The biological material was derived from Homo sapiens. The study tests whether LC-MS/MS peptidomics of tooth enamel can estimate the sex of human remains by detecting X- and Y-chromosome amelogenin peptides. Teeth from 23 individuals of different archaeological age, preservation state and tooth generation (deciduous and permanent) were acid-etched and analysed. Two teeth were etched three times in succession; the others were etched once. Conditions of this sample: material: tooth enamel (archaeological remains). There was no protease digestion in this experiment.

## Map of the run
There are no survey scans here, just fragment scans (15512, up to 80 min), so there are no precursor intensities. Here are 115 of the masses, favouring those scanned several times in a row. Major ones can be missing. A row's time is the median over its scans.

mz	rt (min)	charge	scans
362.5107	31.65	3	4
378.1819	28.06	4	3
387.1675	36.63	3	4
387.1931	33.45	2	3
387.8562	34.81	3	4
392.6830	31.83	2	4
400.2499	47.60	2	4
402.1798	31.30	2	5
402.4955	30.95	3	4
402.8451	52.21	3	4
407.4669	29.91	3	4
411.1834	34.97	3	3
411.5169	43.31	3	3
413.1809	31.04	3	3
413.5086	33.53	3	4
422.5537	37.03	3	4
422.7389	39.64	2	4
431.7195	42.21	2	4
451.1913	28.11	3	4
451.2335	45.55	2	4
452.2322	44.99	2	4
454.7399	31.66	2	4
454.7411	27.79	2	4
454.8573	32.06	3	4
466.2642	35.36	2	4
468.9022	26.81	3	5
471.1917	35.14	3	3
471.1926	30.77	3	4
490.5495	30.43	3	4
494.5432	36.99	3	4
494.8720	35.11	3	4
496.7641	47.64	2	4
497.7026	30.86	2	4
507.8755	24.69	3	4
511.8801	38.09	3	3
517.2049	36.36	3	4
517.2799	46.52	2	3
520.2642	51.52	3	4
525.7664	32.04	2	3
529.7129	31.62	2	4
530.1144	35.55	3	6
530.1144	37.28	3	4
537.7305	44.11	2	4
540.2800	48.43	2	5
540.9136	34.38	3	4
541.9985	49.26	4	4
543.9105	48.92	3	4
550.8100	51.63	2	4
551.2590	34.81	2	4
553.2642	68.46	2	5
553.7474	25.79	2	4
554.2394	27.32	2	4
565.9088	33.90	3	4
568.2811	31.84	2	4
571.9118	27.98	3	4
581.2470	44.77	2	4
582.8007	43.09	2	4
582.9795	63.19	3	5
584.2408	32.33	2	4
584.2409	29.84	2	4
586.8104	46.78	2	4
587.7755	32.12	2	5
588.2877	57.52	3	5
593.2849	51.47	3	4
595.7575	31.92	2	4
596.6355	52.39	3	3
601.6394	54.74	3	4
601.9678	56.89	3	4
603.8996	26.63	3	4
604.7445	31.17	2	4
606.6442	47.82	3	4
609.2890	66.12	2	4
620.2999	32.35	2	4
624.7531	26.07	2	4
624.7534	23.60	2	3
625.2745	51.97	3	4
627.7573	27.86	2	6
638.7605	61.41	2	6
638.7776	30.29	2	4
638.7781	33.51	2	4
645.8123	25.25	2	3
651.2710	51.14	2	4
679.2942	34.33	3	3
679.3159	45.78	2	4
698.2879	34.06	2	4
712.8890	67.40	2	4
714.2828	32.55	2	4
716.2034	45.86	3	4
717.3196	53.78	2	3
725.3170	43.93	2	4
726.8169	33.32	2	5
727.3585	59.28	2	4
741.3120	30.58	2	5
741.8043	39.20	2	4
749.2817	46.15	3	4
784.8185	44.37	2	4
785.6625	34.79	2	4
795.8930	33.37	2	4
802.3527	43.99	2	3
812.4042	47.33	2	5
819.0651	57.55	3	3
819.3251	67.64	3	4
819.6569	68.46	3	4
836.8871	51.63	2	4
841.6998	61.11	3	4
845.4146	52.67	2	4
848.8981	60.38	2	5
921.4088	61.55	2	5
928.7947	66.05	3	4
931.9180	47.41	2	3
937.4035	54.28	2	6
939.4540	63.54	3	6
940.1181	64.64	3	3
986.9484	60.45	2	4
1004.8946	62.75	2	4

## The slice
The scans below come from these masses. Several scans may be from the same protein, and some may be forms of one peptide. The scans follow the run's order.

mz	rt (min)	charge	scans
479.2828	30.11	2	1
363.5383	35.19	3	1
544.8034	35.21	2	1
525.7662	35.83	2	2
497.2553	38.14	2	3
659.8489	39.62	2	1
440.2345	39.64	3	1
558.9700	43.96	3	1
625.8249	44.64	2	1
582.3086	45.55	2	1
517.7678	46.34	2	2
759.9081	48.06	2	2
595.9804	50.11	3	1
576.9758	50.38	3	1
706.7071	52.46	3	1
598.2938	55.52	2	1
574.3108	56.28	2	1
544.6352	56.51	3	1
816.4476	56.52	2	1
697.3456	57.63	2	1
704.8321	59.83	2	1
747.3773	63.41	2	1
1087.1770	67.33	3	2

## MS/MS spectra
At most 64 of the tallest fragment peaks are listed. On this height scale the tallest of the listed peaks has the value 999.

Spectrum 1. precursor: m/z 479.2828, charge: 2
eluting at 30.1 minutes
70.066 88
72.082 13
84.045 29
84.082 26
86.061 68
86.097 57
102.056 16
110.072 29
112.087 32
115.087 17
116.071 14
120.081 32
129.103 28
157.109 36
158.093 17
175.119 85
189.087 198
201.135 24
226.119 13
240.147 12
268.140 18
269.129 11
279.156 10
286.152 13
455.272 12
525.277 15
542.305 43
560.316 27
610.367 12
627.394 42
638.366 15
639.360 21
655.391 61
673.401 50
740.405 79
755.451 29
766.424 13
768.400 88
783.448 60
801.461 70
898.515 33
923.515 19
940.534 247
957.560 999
Matched peaks:
y1	175.119
y5	560.316
y6	673.401
y7	801.461
b4	455.272
b5	542.305
b6	655.391
b7	783.448
y1-H2O	157.109
y1-NH3	158.093
y2-NH3	286.152
b2-NH3	268.140
b5-NH3	525.277
b6-NH3	638.366
b7-NH3	766.424
a6	627.394
a7	755.451
prec	957.560
Q-NH3 immonium	84.045
L/I immonium	86.097
R-NH3 immonium	112.087
Potential peptides: {"RQLGSLQR": "99%"}
Protein: Ameloblastin (AMBN, Q9NP70)

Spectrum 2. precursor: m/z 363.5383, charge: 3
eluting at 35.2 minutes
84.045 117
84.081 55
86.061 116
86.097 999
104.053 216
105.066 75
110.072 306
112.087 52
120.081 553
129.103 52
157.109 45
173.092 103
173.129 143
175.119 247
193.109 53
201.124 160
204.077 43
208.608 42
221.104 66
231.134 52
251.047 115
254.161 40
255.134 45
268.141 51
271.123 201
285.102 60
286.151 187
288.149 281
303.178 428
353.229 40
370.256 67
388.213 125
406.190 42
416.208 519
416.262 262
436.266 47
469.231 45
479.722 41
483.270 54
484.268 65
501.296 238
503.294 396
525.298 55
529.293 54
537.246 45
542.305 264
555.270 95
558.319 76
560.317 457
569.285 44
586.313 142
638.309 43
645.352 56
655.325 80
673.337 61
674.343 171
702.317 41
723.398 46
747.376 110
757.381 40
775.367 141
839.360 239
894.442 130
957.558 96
Against scan 1, this peptide measures about 131.04 Da heavier. The peaks in common include that scan's y1 and y5. Shifted by that mass: that scan's b4 to 586.313 (b5 here).
Matched peaks:
y1	175.119
y2	303.178
y3	416.262
y4	503.294
y5	560.317
y8	957.558
b2	288.149
b3	416.208
b3²⁺	208.608
b4	529.293
b5	586.313
y1-H2O	157.109
y2-NH3	286.151
y5-H2O	542.305
b2-NH3	271.123
b5-NH3	569.285
a3	388.213
a4	501.296
a5	558.319
SL-CO internal	173.129
SL internal	201.124
Q-NH3 immonium	84.045
L/I immonium	86.097
M immonium	104.053
R-NH3 immonium	112.087
Potential peptides: {"MRQLGSLQR": "99%"}
Protein: Ameloblastin (AMBN, Q9NP70)

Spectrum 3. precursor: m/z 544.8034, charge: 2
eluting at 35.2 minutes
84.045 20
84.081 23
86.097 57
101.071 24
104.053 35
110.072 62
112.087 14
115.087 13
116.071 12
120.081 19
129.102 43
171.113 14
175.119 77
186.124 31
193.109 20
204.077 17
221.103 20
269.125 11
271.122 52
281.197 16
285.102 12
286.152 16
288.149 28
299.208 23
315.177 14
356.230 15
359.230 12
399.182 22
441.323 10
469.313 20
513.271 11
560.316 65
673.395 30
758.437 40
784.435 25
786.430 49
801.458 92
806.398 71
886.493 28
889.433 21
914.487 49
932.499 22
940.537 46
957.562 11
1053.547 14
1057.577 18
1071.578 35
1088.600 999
Same neutral mass as scan 2, in a different charge state and at about the same time. Shared peaks include that scan's b2, y1, y5 and y8.
Matched peaks:
y1	175.119
y5	560.316
y6	673.395
y7	801.458
y8	957.562
b2	288.149
b7	786.430
b8	914.487
y2-NH3	286.152
y7-NH3	784.435
y8-NH3	940.537
b2-NH3	271.122
b3-NH3	399.182
a7	758.437
a8	886.493
prec	1088.600
Q-NH3 immonium	84.045
L/I immonium	86.097
Q immonium	101.071
M immonium	104.053
R-NH3 immonium	112.087
Potential peptides: {"MRQLGSLQR": "99%"}
Protein: Ameloblastin (AMBN, Q9NP70)

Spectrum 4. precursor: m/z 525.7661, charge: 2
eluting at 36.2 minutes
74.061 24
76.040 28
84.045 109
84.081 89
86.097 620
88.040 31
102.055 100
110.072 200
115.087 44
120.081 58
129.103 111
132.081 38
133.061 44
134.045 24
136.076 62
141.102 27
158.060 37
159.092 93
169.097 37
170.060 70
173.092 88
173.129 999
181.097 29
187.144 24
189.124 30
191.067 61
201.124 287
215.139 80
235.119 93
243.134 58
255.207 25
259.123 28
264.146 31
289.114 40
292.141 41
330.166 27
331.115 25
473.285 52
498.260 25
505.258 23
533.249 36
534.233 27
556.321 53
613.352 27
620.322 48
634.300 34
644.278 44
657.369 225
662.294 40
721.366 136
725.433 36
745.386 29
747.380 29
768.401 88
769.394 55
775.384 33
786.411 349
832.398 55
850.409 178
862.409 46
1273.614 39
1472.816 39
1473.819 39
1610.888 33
Matched peaks:
y1	76.040
y2	189.124
y4	473.285
y5	620.322
y6	721.366
y7	850.409
b2	201.124
b3	330.166
b7	862.409
y5-CH4SO	556.321
y6-CH4SO	657.369
y7-CH4SO	786.411
y7-H2O	832.398
a2	173.129
LE-CO internal	215.139
LE internal	243.134
TM(ox)RQ internal	533.249
ETM(ox)R internal	534.233
T immonium	74.061
E-H2O immonium	84.045
L/I immonium	86.097
E immonium	102.055
Potential peptides: {"SLETM(ox)RQLG": "99%"}
Protein: Ameloblastin (AMBN, Q9NP70)

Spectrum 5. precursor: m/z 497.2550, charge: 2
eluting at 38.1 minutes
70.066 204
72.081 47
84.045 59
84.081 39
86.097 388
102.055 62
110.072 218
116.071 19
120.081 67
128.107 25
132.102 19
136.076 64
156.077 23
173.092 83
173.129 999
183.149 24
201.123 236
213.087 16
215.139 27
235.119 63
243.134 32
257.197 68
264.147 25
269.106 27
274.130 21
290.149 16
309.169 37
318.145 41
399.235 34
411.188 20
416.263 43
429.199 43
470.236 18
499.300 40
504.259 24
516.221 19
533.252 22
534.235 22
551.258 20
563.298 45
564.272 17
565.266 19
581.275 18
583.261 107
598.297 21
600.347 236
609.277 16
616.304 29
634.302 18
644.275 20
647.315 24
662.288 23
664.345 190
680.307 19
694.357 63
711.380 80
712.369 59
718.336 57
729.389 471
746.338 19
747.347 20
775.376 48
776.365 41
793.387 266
Compared with scan 4, the neutral mass is about 57.02 Da lighter. Recurring here: that scan's b2. Shifted by that mass: scan 4's y2 to 132.102 (y1 here), y4 to 416.263 (y3 here), y5 to 563.298 (y4 here), y6 to 664.345 (y5 here), y7 to 793.387 (y6 here).
Matched peaks:
y1	132.102
y3	416.263
y4	563.298
y5	664.345
y6	793.387
b2	201.123
y2-NH3	243.134
y3-NH3	399.235
y4-CH4SO	499.300
y5-CH4SO	600.347
y5-NH3	647.315
y6-CH4SO	729.389
y6-H2O	775.376
y6-NH3	776.365
a2	173.129
TM(ox)RQ internal	533.252
ETM(ox)R internal	534.235
E-H2O immonium	84.045
L/I immonium	86.097
E immonium	102.055
Potential peptides: {"SLETM(ox)RQL": "95%"}
Protein: Ameloblastin (AMBN, Q9NP70)

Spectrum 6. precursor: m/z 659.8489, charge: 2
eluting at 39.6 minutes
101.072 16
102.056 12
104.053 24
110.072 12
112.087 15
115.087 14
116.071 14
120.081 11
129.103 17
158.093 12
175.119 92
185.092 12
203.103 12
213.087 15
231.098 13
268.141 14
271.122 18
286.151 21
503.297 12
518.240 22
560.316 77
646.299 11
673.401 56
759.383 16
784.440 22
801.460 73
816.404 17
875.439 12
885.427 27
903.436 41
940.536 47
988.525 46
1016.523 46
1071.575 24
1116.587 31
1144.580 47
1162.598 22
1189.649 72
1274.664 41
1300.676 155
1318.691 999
Compared with scan 2, this peptide measures about 230.09 Da heavier. Recurring here: scan 2's y1, y4 and y5. Moved by the same mass: scan 2's b2 to 518.240 (b4 here), b3 to 646.299 (b5 here), b4 to 759.383 (b6 here), b5 to 816.404 (b7 here).
Matched peaks:
y1	175.119
y4	503.297
y5	560.316
y6	673.401
y7	801.460
y10	1189.649
b2	231.098
b4	518.240
b5	646.299
b6	759.383
b7	816.404
b8	903.436
b9	1016.523
b10	1144.580
y1-NH3	158.093
y2-NH3	286.151
y7-NH3	784.440
y8-NH3	940.536
y9-NH3	1071.575
b2-H2O	213.087
b8-H2O	885.427
a1	102.056
a2	203.103
a8	875.439
a9	988.525
a10	1116.587
prec	1318.691
Q immonium	101.072
M immonium	104.053
R-NH3 immonium	112.087
Potential peptides: {"ETMRQLGSLQR": "99%"}
Protein: Ameloblastin (AMBN, Q9NP70)

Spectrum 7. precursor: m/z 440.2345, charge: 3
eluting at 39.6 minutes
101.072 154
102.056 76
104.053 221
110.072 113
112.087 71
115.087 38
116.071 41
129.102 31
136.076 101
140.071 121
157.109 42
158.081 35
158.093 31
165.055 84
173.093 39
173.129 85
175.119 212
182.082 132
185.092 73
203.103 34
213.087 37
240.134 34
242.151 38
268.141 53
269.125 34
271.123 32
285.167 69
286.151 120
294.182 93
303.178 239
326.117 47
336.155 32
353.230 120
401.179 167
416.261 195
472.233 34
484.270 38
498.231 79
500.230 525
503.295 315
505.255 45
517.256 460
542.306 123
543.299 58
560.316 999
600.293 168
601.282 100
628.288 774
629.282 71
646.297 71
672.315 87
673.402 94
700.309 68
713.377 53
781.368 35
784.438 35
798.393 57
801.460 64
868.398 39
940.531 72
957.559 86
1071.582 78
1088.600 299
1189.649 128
The same neutral mass as scan 6, at another charge and at about the same time. Shared peaks include that scan's b5, y1, y4, y5, y6, y7 and y10.
Matched peaks:
y1	175.119
y2	303.178
y3	416.261
y4	503.295
y5	560.316
y6	673.402
y7	801.460
y8	957.559
y9	1088.600
y10	1189.649
b5	646.297
y1-H2O	157.109
y1-NH3	158.093
y2-H2O	285.167
y2-NH3	286.151
y5-H2O	542.306
y7-NH3	784.438
y8-NH3	940.531
y9-NH3	1071.582
b2-H2O	213.087
b4-H2O	500.230
b5-H2O	628.288
b7-H2O	798.393
a1	102.056
a2	203.103
QL internal	242.151
TMRQ internal	517.256
Q immonium	101.072
M immonium	104.053
R-NH3 immonium	112.087
Potential peptides: {"ETMRQLGSLQR": "99%"}
Protein: Ameloblastin (AMBN, Q9NP70)

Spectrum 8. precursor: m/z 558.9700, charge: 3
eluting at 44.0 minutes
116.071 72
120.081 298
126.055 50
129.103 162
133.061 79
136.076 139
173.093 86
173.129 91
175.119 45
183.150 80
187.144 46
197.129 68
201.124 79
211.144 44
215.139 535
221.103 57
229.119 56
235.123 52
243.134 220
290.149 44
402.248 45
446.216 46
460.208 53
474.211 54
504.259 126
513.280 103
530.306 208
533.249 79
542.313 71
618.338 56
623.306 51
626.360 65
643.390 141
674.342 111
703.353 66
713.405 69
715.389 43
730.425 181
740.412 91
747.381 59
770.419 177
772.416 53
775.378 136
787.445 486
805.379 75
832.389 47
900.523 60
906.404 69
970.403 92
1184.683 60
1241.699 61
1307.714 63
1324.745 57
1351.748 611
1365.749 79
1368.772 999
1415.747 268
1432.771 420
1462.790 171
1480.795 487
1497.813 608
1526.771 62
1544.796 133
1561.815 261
Matched peaks:
y1	133.061
y3	402.248
y4	530.306
y5	643.390
y6	730.425
y7	787.445
y8	900.523
y10	1184.683
y12	1432.771
y13	1561.815
b2	243.134
b6	775.378
b12²⁺	715.389
y2-NH3	229.119
y4-NH3	513.280
y5-NH3	626.360
y7-NH3	770.419
y12-CH4SO	1368.772
y12-NH3	1415.747
y13-CH4SO	1497.813
y13-NH3	1544.796
a2	215.139
a6	747.381
TM(ox)RQ internal	533.249
Potential peptides: {"LETM(ox)RQLGSLQRLN": "99%"}
Protein: Ameloblastin (AMBN, Q9NP70)

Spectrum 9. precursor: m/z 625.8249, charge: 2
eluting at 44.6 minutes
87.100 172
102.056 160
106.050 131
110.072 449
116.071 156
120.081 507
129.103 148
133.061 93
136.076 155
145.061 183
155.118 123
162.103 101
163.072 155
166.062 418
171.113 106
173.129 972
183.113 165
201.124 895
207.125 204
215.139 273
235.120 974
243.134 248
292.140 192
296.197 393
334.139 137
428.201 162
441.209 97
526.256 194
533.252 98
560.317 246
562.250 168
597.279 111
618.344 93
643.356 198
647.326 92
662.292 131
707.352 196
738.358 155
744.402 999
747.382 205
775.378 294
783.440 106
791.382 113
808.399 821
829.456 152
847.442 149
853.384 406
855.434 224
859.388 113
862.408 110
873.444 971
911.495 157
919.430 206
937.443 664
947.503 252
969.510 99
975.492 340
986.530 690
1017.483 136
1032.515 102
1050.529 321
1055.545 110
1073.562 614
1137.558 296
Matched peaks:
y1	106.050
y2	163.072
y5	560.317
y6	707.352
y7	808.399
y8	937.443
y9	1050.529
y10	1137.558
b2	201.124
b7	847.442
b8	975.492
y2-H2O	145.061
y6-CH4SO	643.356
y7-CH4SO	744.402
y8-CH4SO	873.444
y8-H2O	919.430
y9-CH4SO	986.530
y9-H2O	1032.515
y10-CH4SO	1073.562
b2-H2O	183.113
b3-H2O	296.197
b7-CH4SO	783.440
b8-CH4SO	911.495
a2	173.129
a8	947.503
TM(ox)RQ internal	533.252
E immonium	102.056
Potential peptides: {"LSLETM(ox)RQLGS": "99%"}
Protein: Ameloblastin (AMBN, Q9NP70)

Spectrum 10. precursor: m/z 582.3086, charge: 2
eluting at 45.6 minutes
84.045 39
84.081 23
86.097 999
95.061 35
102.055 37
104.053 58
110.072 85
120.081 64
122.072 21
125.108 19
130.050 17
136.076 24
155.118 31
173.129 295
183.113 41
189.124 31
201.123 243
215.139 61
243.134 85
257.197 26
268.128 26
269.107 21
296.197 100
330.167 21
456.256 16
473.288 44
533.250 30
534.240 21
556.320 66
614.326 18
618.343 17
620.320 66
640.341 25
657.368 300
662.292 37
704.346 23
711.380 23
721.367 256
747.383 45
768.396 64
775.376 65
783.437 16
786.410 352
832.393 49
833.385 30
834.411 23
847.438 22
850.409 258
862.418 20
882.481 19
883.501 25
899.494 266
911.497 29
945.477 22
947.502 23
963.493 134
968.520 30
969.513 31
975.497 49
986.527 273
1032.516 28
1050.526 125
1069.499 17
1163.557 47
Compared with scan 9, the neutral mass is about 87.03 Da lighter. Recurring here: scan 9's b2, b7 and b8. Shifted by that mass: that scan's y5 to 473.288 (y4 here), y6 to 620.320 (y5 here), y7 to 721.367 (y6 here), y8 to 850.409 (y7 here), y9 to 963.493 (y8 here).
Matched peaks:
y2	189.124
y4	473.288
y5	620.320
y6	721.367
y7	850.409
y8	963.493
y9	1050.526
b2	201.123
b7	847.438
b8	975.497
y4-NH3	456.256
y5-CH4SO	556.320
y6-CH4SO	657.368
y6-NH3	704.346
y7-CH4SO	786.410
y7-H2O	832.393
y7-NH3	833.385
y8-CH4SO	899.494
y8-H2O	945.477
y9-CH4SO	986.527
y9-H2O	1032.516
b2-H2O	183.113
b3-H2O	296.197
b7-CH4SO	783.437
b8-CH4SO	911.497
a2	173.129
a8	947.502
LE-CO internal	215.139
LE internal	243.134
SLE internal	330.167
TM(ox)RQ internal	533.250
E-H2O immonium	84.045
L/I immonium	86.097
E immonium	102.055
M immonium	104.053
Potential peptides: {"LSLETM(ox)RQLG": "99%"}
Protein: Ameloblastin (AMBN, Q9NP70)

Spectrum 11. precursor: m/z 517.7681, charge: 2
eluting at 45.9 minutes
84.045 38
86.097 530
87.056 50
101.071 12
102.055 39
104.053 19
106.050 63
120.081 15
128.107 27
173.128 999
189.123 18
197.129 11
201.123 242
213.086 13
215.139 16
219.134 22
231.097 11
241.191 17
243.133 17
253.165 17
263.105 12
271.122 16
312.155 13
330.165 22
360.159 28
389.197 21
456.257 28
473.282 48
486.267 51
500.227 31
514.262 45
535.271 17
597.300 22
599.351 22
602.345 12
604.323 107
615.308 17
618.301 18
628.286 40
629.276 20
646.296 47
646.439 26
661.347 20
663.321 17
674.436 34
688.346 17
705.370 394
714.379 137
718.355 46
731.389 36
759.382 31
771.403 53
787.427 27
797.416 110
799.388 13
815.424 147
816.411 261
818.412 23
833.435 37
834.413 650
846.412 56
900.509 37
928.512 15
Compared with scan 4, this peptide measures about 16.00 Da lighter. Shared peaks include scan 4's b2, b3, y2 and y4. Moved by the same mass: that scan's b7 to 846.412, y5 to 604.323, y6 to 705.370, y7 to 834.413.
Matched peaks:
y2	189.123
y4	473.282
y5	604.323
y6	705.370
y7	834.413
b2	201.123
b3	330.165
b6	718.355
b7	846.412
y4-NH3	456.257
y6-NH3	688.346
b3-H2O	312.155
a2	173.128
ET-H2O internal	213.086
LE-CO internal	215.139
ET internal	231.097
LE internal	243.133
TMR internal	389.197
E-H2O immonium	84.045
L/I immonium	86.097
Q immonium	101.071
E immonium	102.055
M immonium	104.053
Potential peptides: {"SLETMRQLG": "99%"}
Protein: Ameloblastin (AMBN, Q9NP70)

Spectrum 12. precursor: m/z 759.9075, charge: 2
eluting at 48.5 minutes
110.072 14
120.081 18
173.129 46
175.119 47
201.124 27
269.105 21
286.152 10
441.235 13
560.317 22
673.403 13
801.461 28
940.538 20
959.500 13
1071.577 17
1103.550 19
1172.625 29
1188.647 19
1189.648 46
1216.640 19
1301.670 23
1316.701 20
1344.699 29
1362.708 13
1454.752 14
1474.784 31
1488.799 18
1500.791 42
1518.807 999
Against scan 6, this peptide measures about 200.12 Da heavier. Shared peaks include that scan's y1, y5, y6, y7 and y10. Moved by the same mass: that scan's b6 to 959.500 (b8 here), b8 to 1103.550 (b10 here), b9 to 1216.640 (b11 here), b10 to 1344.699 (b12 here).
Matched peaks:
y1	175.119
y5	560.317
y6	673.403
y7	801.461
y10	1189.648
b2	201.124
b8	959.500
b10	1103.550
b11	1216.640
b12	1344.699
y2-NH3	286.152
y8-NH3	940.538
y9-NH3	1071.577
y10-NH3	1172.625
y11-NH3	1301.670
a2	173.129
a11	1188.647
a12	1316.701
prec	1518.807
Potential peptides: {"SLETMRQLGSLQR": "99%"}
Protein: Ameloblastin (AMBN, Q9NP70)

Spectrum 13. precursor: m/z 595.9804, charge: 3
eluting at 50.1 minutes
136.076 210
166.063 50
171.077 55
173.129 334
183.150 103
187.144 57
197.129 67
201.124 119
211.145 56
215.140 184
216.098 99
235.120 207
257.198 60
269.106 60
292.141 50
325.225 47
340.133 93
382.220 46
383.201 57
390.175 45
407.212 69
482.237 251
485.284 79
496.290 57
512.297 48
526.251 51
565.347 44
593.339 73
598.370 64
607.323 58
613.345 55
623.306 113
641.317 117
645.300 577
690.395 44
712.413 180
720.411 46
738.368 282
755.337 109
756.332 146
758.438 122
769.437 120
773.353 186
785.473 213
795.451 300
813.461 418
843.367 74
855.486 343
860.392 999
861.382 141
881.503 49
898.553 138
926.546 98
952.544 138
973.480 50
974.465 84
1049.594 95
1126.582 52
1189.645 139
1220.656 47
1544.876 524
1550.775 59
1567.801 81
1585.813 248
Matched peaks:
y4	482.237
y5	645.300
y6	773.353
y7	860.392
y8	973.480
y13	1585.813
b2	201.124
b4	485.284
b5	598.370
b6	712.413
b7	813.461
b8	926.546
y6-NH3	756.332
y7-NH3	843.367
y13-H2O	1567.801
b7-H2O	795.451
a2	173.129
a8	898.553
TL-CO internal	187.144
TL-H2O internal	197.129
TL internal	215.140
NT internal	216.098
QRLN internal	512.297
Y immonium	136.076
Potential peptides: {"SLQRLNTLSQYSRYG": "99%"}
Protein: Ameloblastin (AMBN, Q9NP70)

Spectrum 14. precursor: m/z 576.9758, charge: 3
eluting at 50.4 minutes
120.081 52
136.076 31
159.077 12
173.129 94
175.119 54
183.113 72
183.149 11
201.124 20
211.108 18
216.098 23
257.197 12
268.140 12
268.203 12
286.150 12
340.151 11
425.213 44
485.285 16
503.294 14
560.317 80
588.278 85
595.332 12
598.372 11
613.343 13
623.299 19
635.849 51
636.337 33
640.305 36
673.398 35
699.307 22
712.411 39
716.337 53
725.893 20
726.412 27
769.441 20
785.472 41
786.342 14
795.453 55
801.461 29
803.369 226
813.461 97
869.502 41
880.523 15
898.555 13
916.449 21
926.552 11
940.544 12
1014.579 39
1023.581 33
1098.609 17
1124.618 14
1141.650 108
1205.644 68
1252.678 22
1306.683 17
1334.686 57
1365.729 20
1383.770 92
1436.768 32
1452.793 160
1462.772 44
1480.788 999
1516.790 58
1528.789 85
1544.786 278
Compared with scan 13, the neutral mass is about 57.01 Da lighter. Shared peaks include scan 13's b2, b4, b5, b6, b7 and b8. Shifted by that mass: scan 13's y4 to 425.213 (y3 here), y5 to 588.278 (y4 here), y6 to 716.337 (y5 here), y7 to 803.369 (y6 here), y8 to 916.449 (y7 here).
Matched peaks:
y3	425.213
y4	588.278
y5	716.337
y6	803.369
y7	916.449
y12	1528.789
b2	201.124
b4	485.285
b5	598.372
b6	712.411
b7	813.461
b8	926.552
b10	1141.650
y5-NH3	699.307
y6-NH3	786.342
b2-H2O	183.113
b7-H2O	795.453
b10-NH3	1124.618
a2	173.129
Y immonium	136.076
Potential peptides: {"SLQRLNTLSQYSRY": "90%"}
Protein: Ameloblastin (AMBN, Q9NP70)

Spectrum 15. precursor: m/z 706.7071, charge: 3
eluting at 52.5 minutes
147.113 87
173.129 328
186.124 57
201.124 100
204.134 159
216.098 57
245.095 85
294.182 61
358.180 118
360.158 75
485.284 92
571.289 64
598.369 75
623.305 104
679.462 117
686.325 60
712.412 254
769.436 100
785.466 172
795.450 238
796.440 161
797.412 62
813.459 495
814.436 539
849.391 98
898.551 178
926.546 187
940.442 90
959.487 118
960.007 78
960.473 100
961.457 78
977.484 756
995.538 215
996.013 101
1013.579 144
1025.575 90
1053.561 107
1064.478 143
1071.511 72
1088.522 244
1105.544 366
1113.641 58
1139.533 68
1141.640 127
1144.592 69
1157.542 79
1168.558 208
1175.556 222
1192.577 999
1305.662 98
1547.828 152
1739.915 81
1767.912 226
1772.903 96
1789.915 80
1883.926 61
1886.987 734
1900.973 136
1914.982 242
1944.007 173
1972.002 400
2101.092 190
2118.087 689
Relative to scan 13, this peptide measures about 332.18 Da heavier. The peaks in common include scan 13's b2, b4, b5, b6, b7 and b8. Moved by the same mass: that scan's y5 to 977.484 (y8 here), y6 to 1105.544 (y9 here), y7 to 1192.577 (y10 here), y8 to 1305.662 (y11 here).
Matched peaks:
y1	147.113
y2	204.134
y5	571.289
y8	977.484
y9	1105.544
y10	1192.577
y11	1305.662
b2	201.124
b4	485.284
b5	598.369
b6	712.412
b7	813.459
b8	926.546
b9	1013.579
b10	1141.640
b13	1547.828
b15	1767.912
b16	1914.982
b17	1972.002
y2-H2O	186.124
y9-NH3	1088.522
y10-NH3	1175.556
y15-NH3	1772.903
y16-NH3	1900.973
b7-H2O	795.450
b7-NH3	796.440
a2	173.129
a7	785.466
a8	898.551
a10	1113.641
a15	1739.915
a16	1886.987
a17	1944.007
NT internal	216.098
Potential peptides: {"SLQRLNTLSQYSRYGFGK": "99%"}
Protein: Ameloblastin (AMBN, Q9NP70)

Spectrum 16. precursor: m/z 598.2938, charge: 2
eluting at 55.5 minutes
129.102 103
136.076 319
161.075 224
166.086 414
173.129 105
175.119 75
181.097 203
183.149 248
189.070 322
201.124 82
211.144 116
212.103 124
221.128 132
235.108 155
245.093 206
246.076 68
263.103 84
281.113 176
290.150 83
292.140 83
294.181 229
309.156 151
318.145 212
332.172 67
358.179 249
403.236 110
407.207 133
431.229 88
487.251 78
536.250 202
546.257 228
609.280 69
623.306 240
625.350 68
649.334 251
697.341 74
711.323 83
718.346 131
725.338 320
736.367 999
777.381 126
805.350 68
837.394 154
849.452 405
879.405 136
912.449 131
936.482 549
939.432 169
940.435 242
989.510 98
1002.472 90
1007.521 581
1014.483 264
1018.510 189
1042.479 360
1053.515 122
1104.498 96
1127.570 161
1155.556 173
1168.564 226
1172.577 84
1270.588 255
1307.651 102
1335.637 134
Matched peaks:
y1	175.119
y3	407.207
y4	536.250
y5	649.334
y6	736.367
y7	849.452
y8	936.482
y9	1007.521
b2	189.070
y9-H2O	989.510
a2	161.075
Potential peptides: {"GMASLSLETMR": "99%"}
Protein: Ameloblastin (AMBN, Q9NP70)

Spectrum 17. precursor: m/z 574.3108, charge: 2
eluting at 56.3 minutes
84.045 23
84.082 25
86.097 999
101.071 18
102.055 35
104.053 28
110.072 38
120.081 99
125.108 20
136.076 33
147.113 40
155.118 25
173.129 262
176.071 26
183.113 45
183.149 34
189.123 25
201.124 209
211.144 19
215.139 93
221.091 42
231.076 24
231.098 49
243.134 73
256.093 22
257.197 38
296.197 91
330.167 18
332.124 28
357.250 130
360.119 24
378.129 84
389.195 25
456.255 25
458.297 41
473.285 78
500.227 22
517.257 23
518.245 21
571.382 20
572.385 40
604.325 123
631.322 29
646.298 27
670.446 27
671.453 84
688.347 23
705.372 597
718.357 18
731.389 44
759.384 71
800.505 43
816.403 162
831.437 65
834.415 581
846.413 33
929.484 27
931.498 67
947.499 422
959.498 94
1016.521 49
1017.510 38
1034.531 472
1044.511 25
Against scan 10, this peptide measures about 16.00 Da lighter. The peaks in common include that scan's b2, y2 and y4. Shifted by that mass: scan 10's b7 to 831.437, b8 to 959.498, y5 to 604.325, y6 to 705.372, y7 to 834.415.
Matched peaks:
y2	189.123
y4	473.285
y5	604.325
y6	705.372
y7	834.415
y8	947.499
y9	1034.531
b2	201.124
b7	831.437
b8	959.498
y4-NH3	456.255
y6-NH3	688.347
y7-H2O	816.403
y8-H2O	929.484
y9-H2O	1016.521
y9-NH3	1017.510
b2-H2O	183.113
b3-H2O	296.197
a2	173.129
a8	931.498
LE-CO internal	215.139
ET internal	231.098
LE internal	243.134
SLE internal	330.167
TMR internal	389.195
TMRQ internal	517.257
E-H2O immonium	84.045
L/I immonium	86.097
Q immonium	101.071
E immonium	102.055
M immonium	104.053
Potential peptides: {"LSLETMRQLG": "99%"}
Protein: Ameloblastin (AMBN, Q9NP70)

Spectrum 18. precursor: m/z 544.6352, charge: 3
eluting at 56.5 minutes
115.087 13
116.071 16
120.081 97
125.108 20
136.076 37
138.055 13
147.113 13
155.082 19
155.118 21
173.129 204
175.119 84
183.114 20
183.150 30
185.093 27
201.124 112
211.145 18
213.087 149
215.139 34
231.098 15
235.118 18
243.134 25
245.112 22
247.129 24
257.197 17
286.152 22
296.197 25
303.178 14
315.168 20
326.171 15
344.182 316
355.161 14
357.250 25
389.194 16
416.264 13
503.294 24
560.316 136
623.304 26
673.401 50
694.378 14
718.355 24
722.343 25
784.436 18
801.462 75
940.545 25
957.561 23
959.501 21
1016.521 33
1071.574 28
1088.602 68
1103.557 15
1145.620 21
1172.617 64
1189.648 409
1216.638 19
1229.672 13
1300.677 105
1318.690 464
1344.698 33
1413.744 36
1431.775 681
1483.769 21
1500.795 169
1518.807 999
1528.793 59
Against scan 12, the neutral mass is about 113.08 Da heavier. Recurring here: scan 12's y1, y5, y6, y7 and y10. Shifted by that mass: that scan's b10 to 1216.638 (b11 here).
Matched peaks:
y1	175.119
y2	303.178
y3	416.264
y4	503.294
y5	560.316
y6	673.401
y7	801.462
y8	957.561
y9	1088.602
y10	1189.648
y11	1318.690
y12	1431.775
y13	1518.807
b2	201.124
b8	959.501
b11	1216.638
y2-NH3	286.152
y7-NH3	784.436
y9-NH3	1071.574
y10-NH3	1172.617
y11-H2O	1300.677
y13-H2O	1500.795
b2-H2O	183.114
b3-H2O	296.197
a2	173.129
ET-H2O internal	213.087
LE-CO internal	215.139
ET internal	231.098
LE internal	243.134
LET-H2O internal	326.171
LET internal	344.182
Potential peptides: {"LSLETMRQLGSLQR": "99%"}
Protein: Ameloblastin (AMBN, Q9NP70)

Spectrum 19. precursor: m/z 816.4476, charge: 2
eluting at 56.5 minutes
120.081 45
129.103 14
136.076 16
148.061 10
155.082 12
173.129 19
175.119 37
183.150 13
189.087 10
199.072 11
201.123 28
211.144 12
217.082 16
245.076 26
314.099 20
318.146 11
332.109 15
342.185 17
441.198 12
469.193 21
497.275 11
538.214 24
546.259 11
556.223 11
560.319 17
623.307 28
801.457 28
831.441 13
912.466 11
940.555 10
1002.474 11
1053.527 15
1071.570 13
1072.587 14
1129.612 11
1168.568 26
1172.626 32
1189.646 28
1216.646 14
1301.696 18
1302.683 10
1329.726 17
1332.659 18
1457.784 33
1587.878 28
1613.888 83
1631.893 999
The same neutral mass as scan 18, at another charge and at about the same time. Shared peaks include scan 18's b2, b11, y1, y5, y7 and y10.
Matched peaks:
y1	175.119
y5	560.319
y7	801.457
y10	1189.646
b2	201.123
b7	831.441
b9	1072.587
b10	1129.612
b11	1216.646
b12	1329.726
b13	1457.784
y9-NH3	1071.570
y10-NH3	1172.626
a2	173.129
prec	1631.893
Potential peptides: {"LSLETMRQLGSLQR": "99%"}
Protein: Ameloblastin (AMBN, Q9NP70)

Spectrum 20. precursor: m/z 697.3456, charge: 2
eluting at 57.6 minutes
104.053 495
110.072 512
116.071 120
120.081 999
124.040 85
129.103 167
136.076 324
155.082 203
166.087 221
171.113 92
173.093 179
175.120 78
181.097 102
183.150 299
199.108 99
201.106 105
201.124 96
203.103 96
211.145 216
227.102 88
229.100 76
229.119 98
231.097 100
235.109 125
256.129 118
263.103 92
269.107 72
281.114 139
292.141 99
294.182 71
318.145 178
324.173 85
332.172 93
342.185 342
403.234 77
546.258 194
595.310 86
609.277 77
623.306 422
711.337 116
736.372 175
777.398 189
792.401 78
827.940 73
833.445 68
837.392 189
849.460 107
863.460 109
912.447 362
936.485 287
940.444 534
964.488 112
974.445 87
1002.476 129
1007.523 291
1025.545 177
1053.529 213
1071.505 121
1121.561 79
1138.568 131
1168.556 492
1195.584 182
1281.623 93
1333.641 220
Relative to scan 16, the neutral mass is about 198.10 Da heavier. Shared peaks include that scan's y1, y6, y7, y8 and y9.
Matched peaks:
y1	175.120
y6	736.372
y7	849.460
y8	936.485
y9	1007.523
y10	1138.568
y11	1195.584
b2	199.108
b3	256.129
b2-H2O	181.097
a2	171.113
M immonium	104.053
Potential peptides: {"TPGMASLSLETMR": "99%"}
Protein: Ameloblastin (AMBN, Q9NP70)

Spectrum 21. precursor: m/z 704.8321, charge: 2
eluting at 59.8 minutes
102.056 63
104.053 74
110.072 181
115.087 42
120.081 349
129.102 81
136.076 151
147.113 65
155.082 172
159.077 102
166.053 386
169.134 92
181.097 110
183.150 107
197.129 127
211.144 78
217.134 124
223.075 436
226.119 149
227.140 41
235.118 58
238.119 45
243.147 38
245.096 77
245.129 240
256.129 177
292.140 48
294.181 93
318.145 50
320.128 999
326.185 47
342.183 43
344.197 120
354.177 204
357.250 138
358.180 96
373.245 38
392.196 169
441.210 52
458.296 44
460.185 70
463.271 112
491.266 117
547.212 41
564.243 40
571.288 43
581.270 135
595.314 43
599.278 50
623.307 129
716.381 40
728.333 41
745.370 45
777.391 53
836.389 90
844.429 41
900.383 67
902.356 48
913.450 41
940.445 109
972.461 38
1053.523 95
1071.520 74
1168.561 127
Matched peaks:
y1	166.053
y2	223.075
y3	320.128
b2	197.129
b3	344.197
b4	491.266
b6	716.381
b7	844.429
y1-CH4SO	102.056
y2-CH4SO	159.077
y3-CH4SO	256.129
y5-H2O	460.185
y9-H2O	900.383
b3-H2O	326.185
b8-H2O	913.450
b10-H2O	1071.520
a2	169.134
a4	463.271
PG internal	155.082
PF-CO internal	217.134
PQ internal	226.119
PF internal	245.129
PQQ internal	354.177
PFF internal	392.196
PQQS internal	441.210
PQQSGT internal	599.278
PFFPQQ internal	745.370
M immonium	104.053
F immonium	120.081
Potential peptides: {"VPFFPQQSGTPGM(ox)": "99%"}
Protein: Ameloblastin (AMBN, Q9NP70)

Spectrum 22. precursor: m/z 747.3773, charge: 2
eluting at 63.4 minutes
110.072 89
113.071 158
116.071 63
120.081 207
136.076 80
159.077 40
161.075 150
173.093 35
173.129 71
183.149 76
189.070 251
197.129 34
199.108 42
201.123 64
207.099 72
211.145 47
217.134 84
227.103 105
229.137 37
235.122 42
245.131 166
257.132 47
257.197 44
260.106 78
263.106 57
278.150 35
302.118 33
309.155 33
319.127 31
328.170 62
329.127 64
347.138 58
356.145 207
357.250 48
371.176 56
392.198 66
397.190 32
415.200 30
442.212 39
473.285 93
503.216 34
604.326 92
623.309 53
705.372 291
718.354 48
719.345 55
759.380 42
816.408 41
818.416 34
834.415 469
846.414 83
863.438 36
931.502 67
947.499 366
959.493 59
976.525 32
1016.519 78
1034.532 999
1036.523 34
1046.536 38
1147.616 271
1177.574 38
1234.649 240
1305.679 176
Relative to scan 16, the neutral mass is about 298.17 Da heavier. Recurring here: scan 16's b2. Moved by the same mass: that scan's y1 to 473.285 (y4 here), y3 to 705.372 (y6 here), y4 to 834.415 (y7 here), y5 to 947.499 (y8 here), y6 to 1034.532 (y9 here).
Matched peaks:
y4	473.285
y5	604.326
y6	705.372
y7	834.415
y8	947.499
y9	1034.532
y10	1147.616
y11	1234.649
y12	1305.679
b2	189.070
b3	260.106
b4	347.138
b11	1177.574
y7-H2O	816.408
y9-H2O	1016.519
b4-H2O	329.127
b5-H2O	442.212
a2	161.075
AS internal	159.077
SL-CO internal	173.129
SL internal	201.123
Potential peptides: {"GMASLSLETMRQLG": "99%"}
Protein: Ameloblastin (AMBN, Q9NP70)

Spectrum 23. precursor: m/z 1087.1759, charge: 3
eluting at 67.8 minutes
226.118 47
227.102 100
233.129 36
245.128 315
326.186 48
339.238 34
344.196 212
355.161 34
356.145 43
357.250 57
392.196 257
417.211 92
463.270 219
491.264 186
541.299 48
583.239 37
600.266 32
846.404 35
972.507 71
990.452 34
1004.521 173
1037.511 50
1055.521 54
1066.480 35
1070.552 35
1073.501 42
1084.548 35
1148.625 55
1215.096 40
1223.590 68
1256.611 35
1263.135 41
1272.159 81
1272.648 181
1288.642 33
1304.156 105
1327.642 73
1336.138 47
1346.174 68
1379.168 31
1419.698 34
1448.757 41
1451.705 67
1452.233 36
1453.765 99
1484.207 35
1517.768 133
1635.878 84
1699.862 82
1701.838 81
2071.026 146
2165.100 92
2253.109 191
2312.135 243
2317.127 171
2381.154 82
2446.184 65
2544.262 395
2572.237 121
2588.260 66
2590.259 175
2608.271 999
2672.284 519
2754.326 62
Matched peaks: -
Potential peptides: not identified

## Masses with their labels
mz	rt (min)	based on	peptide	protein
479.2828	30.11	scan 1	RQLGSLQR	AMBN
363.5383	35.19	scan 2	MRQLGSLQR	AMBN
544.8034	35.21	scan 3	MRQLGSLQR	AMBN
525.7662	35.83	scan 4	SLETM(ox)RQLG	AMBN
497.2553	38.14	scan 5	SLETM(ox)RQL	AMBN
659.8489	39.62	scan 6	ETMRQLGSLQR	AMBN
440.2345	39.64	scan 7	ETMRQLGSLQR	AMBN
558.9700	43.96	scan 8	LETM(ox)RQLGSLQRLN	AMBN
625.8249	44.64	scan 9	LSLETM(ox)RQLGS	AMBN
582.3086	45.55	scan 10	LSLETM(ox)RQLG	AMBN
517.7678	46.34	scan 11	SLETMRQLG	AMBN
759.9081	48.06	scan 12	SLETMRQLGSLQR	AMBN
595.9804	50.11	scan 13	SLQRLNTLSQYSRYG	AMBN
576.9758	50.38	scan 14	SLQRLNTLSQYSRY	AMBN
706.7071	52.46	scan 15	SLQRLNTLSQYSRYGFGK	AMBN
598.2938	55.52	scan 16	GMASLSLETMR	AMBN
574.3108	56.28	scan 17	LSLETMRQLG	AMBN
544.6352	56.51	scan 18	LSLETMRQLGSLQR	AMBN
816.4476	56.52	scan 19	LSLETMRQLGSLQR	AMBN
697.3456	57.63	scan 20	TPGMASLSLETMR	AMBN
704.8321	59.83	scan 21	VPFFPQQSGTPGM(ox)	AMBN
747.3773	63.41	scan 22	GMASLSLETMRQLG	AMBN
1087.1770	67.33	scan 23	unlabelled	-

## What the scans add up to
- Scans 1, 2, 3, 4, 5, 6, 7, 8, 9, 10, 11, 12, 13, 14, 15, 16, 17, 18, 19, 20, 21 and 22: 17 peptides of Ameloblastin (AMBN, Q9NP70). These scans cover residues 27-69 of its 447 residues.